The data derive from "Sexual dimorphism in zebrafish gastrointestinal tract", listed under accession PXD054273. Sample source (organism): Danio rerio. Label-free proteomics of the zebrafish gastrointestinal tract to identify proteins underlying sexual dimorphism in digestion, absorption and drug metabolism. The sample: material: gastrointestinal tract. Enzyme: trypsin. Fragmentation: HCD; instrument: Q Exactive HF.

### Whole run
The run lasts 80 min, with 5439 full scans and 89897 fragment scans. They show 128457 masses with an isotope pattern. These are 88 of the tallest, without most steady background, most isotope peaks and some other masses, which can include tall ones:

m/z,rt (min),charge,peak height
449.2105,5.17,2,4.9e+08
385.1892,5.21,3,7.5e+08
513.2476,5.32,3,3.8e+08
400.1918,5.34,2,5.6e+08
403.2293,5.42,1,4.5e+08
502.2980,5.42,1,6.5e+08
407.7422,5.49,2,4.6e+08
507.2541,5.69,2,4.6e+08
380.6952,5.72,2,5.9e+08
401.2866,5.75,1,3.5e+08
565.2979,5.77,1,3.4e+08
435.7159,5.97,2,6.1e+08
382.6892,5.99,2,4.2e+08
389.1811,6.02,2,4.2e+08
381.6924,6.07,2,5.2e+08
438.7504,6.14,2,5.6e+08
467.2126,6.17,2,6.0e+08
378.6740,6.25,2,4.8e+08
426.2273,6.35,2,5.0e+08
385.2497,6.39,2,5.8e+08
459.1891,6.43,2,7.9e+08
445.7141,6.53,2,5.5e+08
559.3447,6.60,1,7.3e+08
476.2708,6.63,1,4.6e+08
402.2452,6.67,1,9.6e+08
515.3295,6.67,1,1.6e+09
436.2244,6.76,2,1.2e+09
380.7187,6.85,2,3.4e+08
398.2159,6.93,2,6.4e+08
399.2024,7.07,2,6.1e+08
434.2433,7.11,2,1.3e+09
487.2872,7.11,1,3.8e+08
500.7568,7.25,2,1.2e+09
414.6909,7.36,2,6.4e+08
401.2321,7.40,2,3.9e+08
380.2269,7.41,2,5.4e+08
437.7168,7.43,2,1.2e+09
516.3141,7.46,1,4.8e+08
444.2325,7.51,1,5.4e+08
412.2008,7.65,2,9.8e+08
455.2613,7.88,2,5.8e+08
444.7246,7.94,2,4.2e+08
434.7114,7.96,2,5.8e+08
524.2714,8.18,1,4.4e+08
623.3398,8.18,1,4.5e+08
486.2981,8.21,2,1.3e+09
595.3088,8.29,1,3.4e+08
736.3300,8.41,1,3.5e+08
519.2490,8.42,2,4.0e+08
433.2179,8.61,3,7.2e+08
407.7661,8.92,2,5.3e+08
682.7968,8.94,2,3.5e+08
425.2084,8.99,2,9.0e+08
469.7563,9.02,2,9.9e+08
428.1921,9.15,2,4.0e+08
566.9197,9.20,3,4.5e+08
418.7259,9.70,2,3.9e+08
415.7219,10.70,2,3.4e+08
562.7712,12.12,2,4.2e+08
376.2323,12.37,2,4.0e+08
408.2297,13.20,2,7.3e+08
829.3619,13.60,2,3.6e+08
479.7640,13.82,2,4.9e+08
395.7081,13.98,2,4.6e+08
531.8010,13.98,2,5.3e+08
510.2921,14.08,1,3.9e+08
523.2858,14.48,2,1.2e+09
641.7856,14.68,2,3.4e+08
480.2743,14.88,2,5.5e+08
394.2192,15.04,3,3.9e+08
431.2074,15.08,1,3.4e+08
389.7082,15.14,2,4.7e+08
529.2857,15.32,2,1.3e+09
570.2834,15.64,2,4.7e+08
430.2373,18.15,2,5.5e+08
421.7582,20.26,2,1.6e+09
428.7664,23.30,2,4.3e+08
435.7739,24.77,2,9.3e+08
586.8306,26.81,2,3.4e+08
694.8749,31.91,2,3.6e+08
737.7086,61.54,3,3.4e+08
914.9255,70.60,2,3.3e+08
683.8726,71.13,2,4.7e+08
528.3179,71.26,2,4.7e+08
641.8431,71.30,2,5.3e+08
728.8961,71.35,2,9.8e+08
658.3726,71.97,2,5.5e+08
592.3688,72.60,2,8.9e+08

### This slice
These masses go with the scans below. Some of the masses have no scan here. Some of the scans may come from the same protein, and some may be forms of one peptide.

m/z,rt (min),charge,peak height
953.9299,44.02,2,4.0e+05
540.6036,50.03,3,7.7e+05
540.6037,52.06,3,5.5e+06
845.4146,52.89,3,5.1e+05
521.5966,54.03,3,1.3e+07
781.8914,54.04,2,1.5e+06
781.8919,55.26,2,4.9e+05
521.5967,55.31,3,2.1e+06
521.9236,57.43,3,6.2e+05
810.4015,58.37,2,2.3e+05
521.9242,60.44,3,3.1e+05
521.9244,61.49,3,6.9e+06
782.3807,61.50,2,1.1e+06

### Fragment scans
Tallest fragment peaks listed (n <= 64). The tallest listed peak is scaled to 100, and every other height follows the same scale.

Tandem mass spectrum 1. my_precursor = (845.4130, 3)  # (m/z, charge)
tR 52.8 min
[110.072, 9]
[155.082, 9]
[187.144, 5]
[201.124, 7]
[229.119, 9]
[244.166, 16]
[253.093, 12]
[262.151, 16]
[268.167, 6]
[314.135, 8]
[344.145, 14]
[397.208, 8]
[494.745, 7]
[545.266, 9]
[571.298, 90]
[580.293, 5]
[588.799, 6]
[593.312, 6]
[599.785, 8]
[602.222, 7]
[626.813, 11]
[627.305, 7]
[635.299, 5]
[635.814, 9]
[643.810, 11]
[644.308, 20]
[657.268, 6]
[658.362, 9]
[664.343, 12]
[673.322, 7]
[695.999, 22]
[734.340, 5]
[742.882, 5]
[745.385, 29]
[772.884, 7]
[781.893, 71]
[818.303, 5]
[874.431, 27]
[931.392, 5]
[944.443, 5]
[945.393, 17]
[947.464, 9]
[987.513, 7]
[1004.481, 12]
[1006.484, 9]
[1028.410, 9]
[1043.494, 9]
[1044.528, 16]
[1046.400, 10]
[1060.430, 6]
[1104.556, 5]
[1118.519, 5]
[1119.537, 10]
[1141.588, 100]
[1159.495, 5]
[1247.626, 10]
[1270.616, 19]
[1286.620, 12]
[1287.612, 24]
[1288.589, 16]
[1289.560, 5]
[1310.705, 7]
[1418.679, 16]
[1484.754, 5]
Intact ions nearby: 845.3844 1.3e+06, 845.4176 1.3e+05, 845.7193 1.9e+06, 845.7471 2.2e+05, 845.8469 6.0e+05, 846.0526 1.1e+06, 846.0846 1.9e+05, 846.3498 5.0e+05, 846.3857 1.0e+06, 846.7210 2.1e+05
ID: ETEHPSYKHDLNFHTYGLFAK 40%
Assignments:
110.072  immonium H
201.124  y2-NH3
268.167  y5 2+
772.884  y13-H2O 2+
781.893  y13 2+
1310.705  y11

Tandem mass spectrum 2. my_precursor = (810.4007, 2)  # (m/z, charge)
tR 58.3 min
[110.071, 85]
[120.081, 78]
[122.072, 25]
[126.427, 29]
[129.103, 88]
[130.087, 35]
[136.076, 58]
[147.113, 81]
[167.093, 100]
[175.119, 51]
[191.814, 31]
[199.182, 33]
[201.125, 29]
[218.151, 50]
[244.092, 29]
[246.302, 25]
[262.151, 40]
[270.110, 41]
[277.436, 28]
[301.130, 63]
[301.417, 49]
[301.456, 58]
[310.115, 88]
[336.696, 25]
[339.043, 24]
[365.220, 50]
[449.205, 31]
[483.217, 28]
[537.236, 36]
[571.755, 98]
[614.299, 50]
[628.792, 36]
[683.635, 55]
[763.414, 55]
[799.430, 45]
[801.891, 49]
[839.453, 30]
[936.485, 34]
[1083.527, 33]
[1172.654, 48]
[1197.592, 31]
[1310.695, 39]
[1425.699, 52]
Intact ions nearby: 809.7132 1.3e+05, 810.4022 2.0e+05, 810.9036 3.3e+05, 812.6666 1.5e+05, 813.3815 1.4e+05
ID: H[Carbamidomethyl]DLNFHTYGLFAK 65% / [Carbamidomethyl]-HDLNFHTYGLFAK 20% / HD[Carbamidomethyl]LNFHTYGLFAK 10%
These differ only in where the modification sits.
Assignments for the leading candidate:
110.071  immonium H
120.081  immonium F
129.103  y1-H2O
130.087  y1-NH3
136.076  immonium Y
147.113  y1
167.093  a1
201.125  y2-NH3
218.151  y2
310.115  b2
365.220  y3
537.236  b4
571.755  b9 2+
799.430  y7
801.891  precursor-NH3 2+
936.485  y8
1197.592  y10
1310.695  y11
1425.699  y12

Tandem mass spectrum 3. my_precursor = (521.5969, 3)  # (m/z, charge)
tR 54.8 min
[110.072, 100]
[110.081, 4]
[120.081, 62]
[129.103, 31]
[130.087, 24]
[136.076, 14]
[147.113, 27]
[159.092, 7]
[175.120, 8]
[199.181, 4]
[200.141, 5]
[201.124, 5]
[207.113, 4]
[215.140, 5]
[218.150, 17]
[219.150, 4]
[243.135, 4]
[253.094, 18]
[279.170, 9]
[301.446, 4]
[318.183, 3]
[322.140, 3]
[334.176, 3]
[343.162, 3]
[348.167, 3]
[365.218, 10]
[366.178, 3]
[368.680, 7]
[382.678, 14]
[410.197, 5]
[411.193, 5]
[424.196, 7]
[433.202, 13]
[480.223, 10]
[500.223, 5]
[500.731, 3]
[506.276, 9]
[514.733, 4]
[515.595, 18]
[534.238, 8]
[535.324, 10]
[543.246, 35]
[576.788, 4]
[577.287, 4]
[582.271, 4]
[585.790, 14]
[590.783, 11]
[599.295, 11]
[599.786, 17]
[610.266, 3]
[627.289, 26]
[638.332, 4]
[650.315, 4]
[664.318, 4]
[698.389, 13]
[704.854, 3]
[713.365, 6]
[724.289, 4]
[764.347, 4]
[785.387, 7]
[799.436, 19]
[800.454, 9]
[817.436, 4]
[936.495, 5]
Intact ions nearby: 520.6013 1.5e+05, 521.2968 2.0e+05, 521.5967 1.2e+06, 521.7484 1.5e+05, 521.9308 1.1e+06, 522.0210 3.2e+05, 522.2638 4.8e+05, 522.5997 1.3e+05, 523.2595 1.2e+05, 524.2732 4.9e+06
ID: HDLNFHTYGLFAK 99%
Assignments:
110.072  immonium H
120.081  immonium F
129.103  y1-H2O
130.087  y1-NH3
136.076  immonium Y
147.113  y1
200.141  y2-H2O
201.124  y2-NH3
218.150  y2
253.094  b2
318.183  internal GLF
322.140  internal TYG
334.176  internal YGL
343.162  internal DLN
348.167  b3-H2O
365.218  y3
366.178  b3
382.678  b6 2+
424.196  b7-H2O 2+
433.202  b7 2+
480.223  b4
500.223  internal NFHT
514.733  b8 2+
515.595  precursor-H2O 3+
534.238  b9-H2O 2+
535.324  y5
543.246  b9 2+
590.783  b10-H2O 2+
599.295  a5
599.786  b10 2+
610.266  b5-NH3
627.289  b5
664.318  b11-H2O 2+
698.389  y6
704.854  y12-NH3 2+
713.365  y12 2+
764.347  b6
799.436  y7
936.495  y8

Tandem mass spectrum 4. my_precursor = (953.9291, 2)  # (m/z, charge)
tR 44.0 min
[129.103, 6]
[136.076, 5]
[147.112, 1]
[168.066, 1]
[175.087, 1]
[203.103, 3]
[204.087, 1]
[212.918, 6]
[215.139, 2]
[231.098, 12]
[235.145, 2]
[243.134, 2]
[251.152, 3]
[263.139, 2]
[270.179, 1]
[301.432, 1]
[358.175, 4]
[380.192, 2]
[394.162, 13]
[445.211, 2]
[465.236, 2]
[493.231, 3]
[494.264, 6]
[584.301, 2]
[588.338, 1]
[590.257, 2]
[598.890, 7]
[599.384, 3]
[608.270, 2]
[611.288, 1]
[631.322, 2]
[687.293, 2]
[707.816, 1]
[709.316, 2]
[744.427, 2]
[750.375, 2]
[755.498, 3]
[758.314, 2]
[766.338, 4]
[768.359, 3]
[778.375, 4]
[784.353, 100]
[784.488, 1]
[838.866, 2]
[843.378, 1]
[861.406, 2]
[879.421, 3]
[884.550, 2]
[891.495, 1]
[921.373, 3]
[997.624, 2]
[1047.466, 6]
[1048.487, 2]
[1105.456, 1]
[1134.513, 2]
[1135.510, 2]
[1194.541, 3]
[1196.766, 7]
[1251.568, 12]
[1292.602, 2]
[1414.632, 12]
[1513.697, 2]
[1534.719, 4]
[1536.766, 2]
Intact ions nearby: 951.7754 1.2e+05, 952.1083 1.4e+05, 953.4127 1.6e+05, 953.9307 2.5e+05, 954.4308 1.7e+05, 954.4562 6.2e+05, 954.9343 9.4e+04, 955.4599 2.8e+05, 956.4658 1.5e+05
ID: TEYVYGFGETEHPSYK 99%
Assignments:
129.103  y1-H2O
136.076  immonium Y
147.112  y1
203.103  a2
231.098  b2
394.162  b3
465.236  a4
493.231  b4
494.264  y4
631.322  y5
707.816  y12 2+
861.406  y7
1047.466  y9
1194.541  y10
1251.568  y11
1414.632  y12
1513.697  y13

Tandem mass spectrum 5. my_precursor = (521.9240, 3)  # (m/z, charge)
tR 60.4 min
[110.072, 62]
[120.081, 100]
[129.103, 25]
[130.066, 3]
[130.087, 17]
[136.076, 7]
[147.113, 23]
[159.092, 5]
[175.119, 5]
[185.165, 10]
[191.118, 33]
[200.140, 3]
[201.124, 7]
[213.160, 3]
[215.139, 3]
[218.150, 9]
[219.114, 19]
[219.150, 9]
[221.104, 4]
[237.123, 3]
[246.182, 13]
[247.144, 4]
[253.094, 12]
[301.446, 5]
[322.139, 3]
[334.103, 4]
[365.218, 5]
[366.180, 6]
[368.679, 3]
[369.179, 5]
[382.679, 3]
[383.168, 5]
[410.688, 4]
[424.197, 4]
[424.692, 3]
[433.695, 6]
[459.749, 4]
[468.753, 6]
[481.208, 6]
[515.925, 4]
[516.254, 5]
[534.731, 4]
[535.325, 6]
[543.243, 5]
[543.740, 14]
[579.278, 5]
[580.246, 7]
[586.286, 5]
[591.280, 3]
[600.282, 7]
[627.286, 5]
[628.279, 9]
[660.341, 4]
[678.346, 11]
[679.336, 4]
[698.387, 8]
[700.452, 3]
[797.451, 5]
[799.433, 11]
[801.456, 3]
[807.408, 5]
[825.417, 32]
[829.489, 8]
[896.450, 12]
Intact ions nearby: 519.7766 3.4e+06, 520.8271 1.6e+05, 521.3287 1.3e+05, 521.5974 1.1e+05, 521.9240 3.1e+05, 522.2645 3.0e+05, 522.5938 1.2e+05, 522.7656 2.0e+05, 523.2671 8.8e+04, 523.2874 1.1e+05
Relative to scan 3, the neutral mass is about 0.98 Da heavier. Shared peaks include scan 3's b2, b3, y1, y2, y3, y5, y6 and y7. Shifted by that mass, divided by the ion's charge: that scan's b4 to 481.208, b5 to 628.279, b6 2+ to 383.168, b7 2+ to 433.695, b9 2+ to 543.740.
ID: HDLN[Deamidated]FHTYGLFAK 99%
Assignments:
110.072  immonium H
120.081  immonium F
129.103  y1-H2O
130.087  y1-NH3
136.076  immonium Y
147.113  y1
191.118  internal FA-CO
200.140  y2-H2O
201.124  y2-NH3
218.150  y2
219.114  internal FA
253.094  b2
322.139  internal TYG
365.218  y3
366.180  b3
383.168  b6 2+
424.692  b7-H2O 2+
433.695  b7 2+
459.749  y8-H2O 2+
468.753  y8 2+
481.208  b4
515.925  precursor-H2O 3+
516.254  precursor-NH3 3+
534.731  b9-H2O 2+
535.325  y5
543.740  b9 2+
591.280  b10-H2O 2+
600.282  b10 2+
628.279  b5
698.387  y6
799.433  y7

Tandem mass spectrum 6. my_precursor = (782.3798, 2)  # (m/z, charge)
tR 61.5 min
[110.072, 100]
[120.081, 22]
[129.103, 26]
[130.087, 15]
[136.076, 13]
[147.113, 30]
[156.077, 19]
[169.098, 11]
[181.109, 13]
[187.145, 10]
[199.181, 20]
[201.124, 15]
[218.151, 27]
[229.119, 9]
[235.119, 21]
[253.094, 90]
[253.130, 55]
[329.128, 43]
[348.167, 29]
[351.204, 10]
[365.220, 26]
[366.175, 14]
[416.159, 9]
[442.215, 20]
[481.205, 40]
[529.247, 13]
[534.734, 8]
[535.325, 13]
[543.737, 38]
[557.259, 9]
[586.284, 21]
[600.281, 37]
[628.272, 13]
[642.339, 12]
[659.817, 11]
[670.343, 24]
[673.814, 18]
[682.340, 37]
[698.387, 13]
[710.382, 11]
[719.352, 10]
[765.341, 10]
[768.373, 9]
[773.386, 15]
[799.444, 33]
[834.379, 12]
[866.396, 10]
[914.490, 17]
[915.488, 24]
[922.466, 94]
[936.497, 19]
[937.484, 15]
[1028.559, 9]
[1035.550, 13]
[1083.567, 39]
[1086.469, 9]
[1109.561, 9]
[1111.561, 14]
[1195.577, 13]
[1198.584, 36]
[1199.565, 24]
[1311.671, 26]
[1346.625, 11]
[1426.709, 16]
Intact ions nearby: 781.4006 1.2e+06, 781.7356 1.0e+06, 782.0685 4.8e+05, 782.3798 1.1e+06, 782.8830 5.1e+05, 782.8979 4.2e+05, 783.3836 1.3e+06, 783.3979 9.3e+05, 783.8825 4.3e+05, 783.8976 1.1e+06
The same neutral mass as scan 5, in a different charge state. Shared peaks include scan 5's b9 2+, b10 2+, y1, y2, y3, y5, y6 and y7.
ID: HDLN[Deamidated]FHTYGLFAK 99%
Assignments:
110.072  immonium H
120.081  immonium F
129.103  y1-H2O
130.087  y1-NH3
136.076  immonium Y
147.113  y1
201.124  y2-NH3
218.151  y2
229.119  internal DL
253.094  b2
348.167  b3-H2O
365.220  y3
366.175  b3
481.205  b4
534.734  b9-H2O 2+
535.325  y5
543.737  b9 2+
600.281  b10 2+
628.272  b5
673.814  b11 2+
698.387  y6
765.341  b6
773.386  precursor-H2O 2+
799.444  y7
936.497  y8
1083.567  y9
1086.469  b9
1198.584  y10
1199.565  b10
1311.671  y11
1346.625  b11
1426.709  y12

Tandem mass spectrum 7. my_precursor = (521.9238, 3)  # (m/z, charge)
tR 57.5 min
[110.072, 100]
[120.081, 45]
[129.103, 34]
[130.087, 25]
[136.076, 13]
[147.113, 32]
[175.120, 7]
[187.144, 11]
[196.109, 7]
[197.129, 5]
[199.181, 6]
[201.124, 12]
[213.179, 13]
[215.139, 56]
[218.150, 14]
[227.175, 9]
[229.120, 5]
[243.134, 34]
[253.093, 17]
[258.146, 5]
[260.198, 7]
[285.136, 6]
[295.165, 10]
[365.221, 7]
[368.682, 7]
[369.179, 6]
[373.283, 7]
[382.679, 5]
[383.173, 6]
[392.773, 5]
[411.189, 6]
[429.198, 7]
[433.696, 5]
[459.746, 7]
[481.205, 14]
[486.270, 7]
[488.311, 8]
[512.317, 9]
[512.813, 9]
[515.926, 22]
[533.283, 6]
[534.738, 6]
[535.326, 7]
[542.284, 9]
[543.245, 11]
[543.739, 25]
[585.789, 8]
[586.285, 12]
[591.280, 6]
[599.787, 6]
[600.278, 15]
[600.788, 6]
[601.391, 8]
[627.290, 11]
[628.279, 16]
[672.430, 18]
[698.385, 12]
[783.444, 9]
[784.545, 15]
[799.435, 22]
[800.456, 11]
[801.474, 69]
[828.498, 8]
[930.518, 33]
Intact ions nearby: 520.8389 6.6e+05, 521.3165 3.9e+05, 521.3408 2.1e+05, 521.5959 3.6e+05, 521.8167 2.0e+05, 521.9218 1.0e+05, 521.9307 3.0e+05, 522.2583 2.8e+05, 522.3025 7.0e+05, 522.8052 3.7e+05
The same precursor as scan 5, but 3 min earlier. The peaks in common include scan 5's b9 2+, b10 2+, y1, y2, y3, y5, y6 and y7.
ID: HDLN[Deamidated]FHTYGLFAK 98%
Assignments:
110.072  immonium H
120.081  immonium F
129.103  y1-H2O
130.087  y1-NH3
136.076  immonium Y
147.113  y1
201.124  y2-NH3
218.150  y2
229.120  internal DL
253.093  b2
285.136  internal FH
365.221  y3
383.173  b6 2+
433.696  b7 2+
459.746  y8-H2O 2+
481.205  b4
515.926  precursor-H2O 3+
533.283  y9-H2O 2+
534.738  b9-H2O 2+
535.326  y5
542.284  y9 2+
543.739  b9 2+
591.280  b10-H2O 2+
600.278  b10 2+
628.279  b5
698.385  y6
799.435  y7

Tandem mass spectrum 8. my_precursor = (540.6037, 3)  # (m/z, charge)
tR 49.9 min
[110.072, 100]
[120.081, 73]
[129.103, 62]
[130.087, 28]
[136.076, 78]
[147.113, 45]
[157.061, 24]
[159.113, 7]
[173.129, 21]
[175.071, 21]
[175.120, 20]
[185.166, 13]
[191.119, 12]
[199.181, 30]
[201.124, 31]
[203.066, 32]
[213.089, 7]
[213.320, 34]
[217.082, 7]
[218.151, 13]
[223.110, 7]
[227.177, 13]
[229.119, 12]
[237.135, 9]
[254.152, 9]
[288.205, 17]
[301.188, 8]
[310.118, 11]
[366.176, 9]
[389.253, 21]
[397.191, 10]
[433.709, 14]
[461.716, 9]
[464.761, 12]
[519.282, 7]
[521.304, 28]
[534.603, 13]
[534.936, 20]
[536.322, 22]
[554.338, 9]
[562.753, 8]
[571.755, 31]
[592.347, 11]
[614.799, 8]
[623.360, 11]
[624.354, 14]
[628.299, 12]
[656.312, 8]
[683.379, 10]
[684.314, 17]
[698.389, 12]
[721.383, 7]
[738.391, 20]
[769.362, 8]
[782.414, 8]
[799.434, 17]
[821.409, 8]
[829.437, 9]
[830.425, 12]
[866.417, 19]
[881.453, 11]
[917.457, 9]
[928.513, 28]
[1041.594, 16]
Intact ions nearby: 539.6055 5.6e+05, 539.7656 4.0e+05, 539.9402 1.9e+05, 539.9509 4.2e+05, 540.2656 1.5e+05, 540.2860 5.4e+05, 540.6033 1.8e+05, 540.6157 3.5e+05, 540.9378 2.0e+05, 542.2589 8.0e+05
ID: H[Carbamidomethyl]DLNFHTYGLFAK 35% / [Carbamidomethyl]-HDLNFHTYGLFAK 20% / HD[Carbamidomethyl]LNFHTYGLFAK 20%
These differ only in where the modification sits.
Assignments for the leading candidate:
110.072  immonium H
120.081  immonium F
129.103  y1-H2O
130.087  y1-NH3
136.076  immonium Y
147.113  y1
201.124  y2-NH3
218.151  y2
229.119  internal DL
310.118  b2
461.716  b7 2+
534.603  precursor-H2O 3+
534.936  precursor-NH3 3+
562.753  b9-H2O 2+
571.755  b9 2+
628.299  b10 2+
684.314  b5
698.389  y6
782.414  y7-NH3
799.434  y7

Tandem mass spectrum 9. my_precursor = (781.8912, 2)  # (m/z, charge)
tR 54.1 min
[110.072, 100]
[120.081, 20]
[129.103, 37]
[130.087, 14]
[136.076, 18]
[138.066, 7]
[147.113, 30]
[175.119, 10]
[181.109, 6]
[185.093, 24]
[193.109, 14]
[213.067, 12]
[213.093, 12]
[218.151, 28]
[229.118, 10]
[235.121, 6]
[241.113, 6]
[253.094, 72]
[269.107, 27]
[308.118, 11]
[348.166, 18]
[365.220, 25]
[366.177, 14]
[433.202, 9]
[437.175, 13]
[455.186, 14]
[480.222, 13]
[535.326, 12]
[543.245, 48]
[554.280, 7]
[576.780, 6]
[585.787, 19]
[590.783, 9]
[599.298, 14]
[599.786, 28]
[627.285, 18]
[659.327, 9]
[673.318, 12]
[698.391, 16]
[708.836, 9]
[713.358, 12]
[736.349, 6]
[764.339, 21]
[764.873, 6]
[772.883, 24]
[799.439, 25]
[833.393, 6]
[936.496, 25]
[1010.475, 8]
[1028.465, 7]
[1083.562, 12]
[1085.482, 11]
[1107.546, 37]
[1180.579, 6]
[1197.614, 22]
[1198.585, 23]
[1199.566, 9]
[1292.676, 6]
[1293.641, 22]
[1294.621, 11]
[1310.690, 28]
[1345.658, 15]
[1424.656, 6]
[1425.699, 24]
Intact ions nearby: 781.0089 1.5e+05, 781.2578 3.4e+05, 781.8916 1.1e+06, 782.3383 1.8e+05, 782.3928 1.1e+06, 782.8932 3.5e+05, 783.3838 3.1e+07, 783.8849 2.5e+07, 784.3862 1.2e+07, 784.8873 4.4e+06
Same neutral mass as scan 3, in a different charge state. Recurring here: that scan's y1, y2, y3, y5, y6, y7, y8 and y12 2+.
ID: HDLNFHTYGLFAK 99%
Assignments:
110.072  immonium H
120.081  immonium F
129.103  y1-H2O
130.087  y1-NH3
136.076  immonium Y
147.113  y1
218.151  y2
229.118  internal DL
253.094  b2
348.166  b3-H2O
365.220  y3
366.177  b3
433.202  b7 2+
480.222  b4
535.326  y5
543.245  b9 2+
590.783  b10-H2O 2+
599.298  y10 2+
599.786  b10 2+
627.285  b5
673.318  b11 2+
698.391  y6
708.836  b12 2+
713.358  y12 2+
736.349  a6
764.339  b6
772.883  precursor-H2O 2+
799.439  y7
936.496  y8
1028.465  b8
1083.562  y9
1085.482  b9
1180.579  y10-NH3
1197.614  y10
1198.585  b10
1292.676  y11-H2O
1293.641  y11-NH3
1310.690  y11
1345.658  b11
1425.699  y12

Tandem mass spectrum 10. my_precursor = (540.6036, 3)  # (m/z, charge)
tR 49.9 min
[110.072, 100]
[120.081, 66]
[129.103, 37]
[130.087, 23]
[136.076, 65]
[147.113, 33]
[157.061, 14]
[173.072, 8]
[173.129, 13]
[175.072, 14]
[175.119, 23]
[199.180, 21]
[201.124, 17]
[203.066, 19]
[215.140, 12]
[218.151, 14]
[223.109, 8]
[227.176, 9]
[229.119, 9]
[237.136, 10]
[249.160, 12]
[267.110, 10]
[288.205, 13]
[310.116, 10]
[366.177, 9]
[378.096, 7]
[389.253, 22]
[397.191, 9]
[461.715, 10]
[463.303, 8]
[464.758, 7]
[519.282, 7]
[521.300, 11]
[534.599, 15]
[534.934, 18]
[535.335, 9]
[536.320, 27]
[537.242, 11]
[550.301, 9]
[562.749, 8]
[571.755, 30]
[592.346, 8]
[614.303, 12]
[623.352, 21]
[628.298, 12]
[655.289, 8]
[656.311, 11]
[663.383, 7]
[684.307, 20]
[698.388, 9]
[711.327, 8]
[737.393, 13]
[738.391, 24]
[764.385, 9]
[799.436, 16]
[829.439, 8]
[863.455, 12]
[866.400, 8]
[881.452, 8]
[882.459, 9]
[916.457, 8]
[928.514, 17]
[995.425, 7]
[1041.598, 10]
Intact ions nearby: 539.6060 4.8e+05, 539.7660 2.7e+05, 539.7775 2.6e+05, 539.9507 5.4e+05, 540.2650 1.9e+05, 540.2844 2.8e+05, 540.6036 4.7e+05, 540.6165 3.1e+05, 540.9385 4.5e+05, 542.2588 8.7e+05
ID: H[Carbamidomethyl]DLNFHTYGLFAK 35% / HD[Carbamidomethyl]LNFHTYGLFAK 20% / [Carbamidomethyl]-HDLNFHTYGLFAK 15%
These differ only in where the modification sits.
Assignments for the leading candidate:
110.072  immonium H
120.081  immonium F
129.103  y1-H2O
130.087  y1-NH3
136.076  immonium Y
147.113  y1
201.124  y2-NH3
218.151  y2
229.119  internal DL
310.116  b2
461.715  b7 2+
534.599  precursor-H2O 3+
534.934  precursor-NH3 3+
537.242  b4
562.749  b9-H2O 2+
571.755  b9 2+
628.298  b10 2+
684.307  b5
698.388  y6
799.436  y7

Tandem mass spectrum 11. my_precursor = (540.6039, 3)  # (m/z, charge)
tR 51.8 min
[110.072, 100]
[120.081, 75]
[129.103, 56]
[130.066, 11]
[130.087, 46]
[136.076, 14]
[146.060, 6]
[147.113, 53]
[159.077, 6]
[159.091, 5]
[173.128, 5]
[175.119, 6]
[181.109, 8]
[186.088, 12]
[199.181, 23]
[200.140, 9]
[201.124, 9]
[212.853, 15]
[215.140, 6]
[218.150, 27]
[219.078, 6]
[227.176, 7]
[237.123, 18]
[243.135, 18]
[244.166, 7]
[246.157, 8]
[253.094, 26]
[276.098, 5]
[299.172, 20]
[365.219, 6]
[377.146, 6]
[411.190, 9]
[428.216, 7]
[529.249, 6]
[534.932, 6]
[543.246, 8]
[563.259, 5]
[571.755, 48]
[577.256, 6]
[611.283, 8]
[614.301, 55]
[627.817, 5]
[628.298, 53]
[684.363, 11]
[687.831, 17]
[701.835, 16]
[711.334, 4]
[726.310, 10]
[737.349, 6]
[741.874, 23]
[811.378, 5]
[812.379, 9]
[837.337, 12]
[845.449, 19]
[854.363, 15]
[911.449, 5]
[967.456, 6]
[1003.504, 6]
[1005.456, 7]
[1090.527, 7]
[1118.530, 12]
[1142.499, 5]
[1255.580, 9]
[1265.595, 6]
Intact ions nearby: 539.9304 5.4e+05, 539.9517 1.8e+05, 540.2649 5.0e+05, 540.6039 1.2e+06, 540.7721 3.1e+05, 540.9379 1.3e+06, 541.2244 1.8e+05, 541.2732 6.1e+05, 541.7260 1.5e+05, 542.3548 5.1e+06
Against scan 3, this peptide measures about 57.02 Da heavier. The peaks in common include that scan's b2, y1, y2 and y3. Shifted by that mass, divided by the ion's charge: that scan's b6 2+ to 411.190, b8 2+ to 543.246, b9 2+ to 571.755, b10 2+ to 628.298, y12 2+ to 741.874.
ID: HDLNFH[Carbamidomethyl]TYGLFAK 70%
Assignments:
110.072  immonium H
120.081  immonium F
129.103  y1-H2O
130.087  y1-NH3
136.076  immonium Y
147.113  y1
200.140  y2-H2O
201.124  y2-NH3
218.150  y2
253.094  b2
365.219  y3
411.190  b6 2+
534.932  precursor-NH3 3+
543.246  b8 2+
571.755  b9 2+
627.817  y10 2+
628.298  b10 2+
684.363  y11 2+
701.835  b11 2+
737.349  b12 2+
741.874  y12 2+
1142.499  b9
1255.580  b10

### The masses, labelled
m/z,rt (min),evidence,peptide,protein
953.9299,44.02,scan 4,TEYVYGFGETEHPSYK,"Sucrase-isomaltase, intestinal (A0AC58HWA7)"
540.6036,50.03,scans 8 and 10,H[Carbamidomethyl]DLNFHTYGLFAK (only a guess),"Sucrase-isomaltase, intestinal (A0AC58HWA7), if the peptide is right"
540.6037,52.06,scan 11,HDLNFH[Carbamidomethyl]TYGLFAK (uncertain),"Sucrase-isomaltase, intestinal (A0AC58HWA7), if the peptide is right"
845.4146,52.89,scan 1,ETEHPSYKHDLNFHTYGLFAK (only a guess),"Sucrase-isomaltase, intestinal (A0AC58HWA7), if the peptide is right"
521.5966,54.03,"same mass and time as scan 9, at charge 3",HDLNFHTYGLFAK,"Sucrase-isomaltase, intestinal (A0AC58HWA7)"
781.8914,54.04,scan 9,HDLNFHTYGLFAK,"Sucrase-isomaltase, intestinal (A0AC58HWA7)"
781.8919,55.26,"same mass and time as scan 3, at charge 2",HDLNFHTYGLFAK,"Sucrase-isomaltase, intestinal (A0AC58HWA7)"
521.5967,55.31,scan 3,HDLNFHTYGLFAK,"Sucrase-isomaltase, intestinal (A0AC58HWA7)"
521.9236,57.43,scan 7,HDLN[Deamidated]FHTYGLFAK,"Sucrase-isomaltase, intestinal (A0AC58HWA7)"
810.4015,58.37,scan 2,H[Carbamidomethyl]DLNFHTYGLFAK (site uncertain),"Sucrase-isomaltase, intestinal (A0AC58HWA7)"
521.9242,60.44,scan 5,HDLN[Deamidated]FHTYGLFAK,"Sucrase-isomaltase, intestinal (A0AC58HWA7)"
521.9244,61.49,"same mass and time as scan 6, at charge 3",HDLN[Deamidated]FHTYGLFAK,"Sucrase-isomaltase, intestinal (A0AC58HWA7)"
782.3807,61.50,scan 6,HDLN[Deamidated]FHTYGLFAK,"Sucrase-isomaltase, intestinal (A0AC58HWA7)"

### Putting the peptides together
- Scans 2, 3, 4, 5, 6, 7 and 9: 2 peptides of Sucrase-isomaltase, intestinal (si, A0AC58HWA7). These scans cover residues 1086-1114 of its 1809 residues. Scans 1, 8, 10 and 11 may belong here too.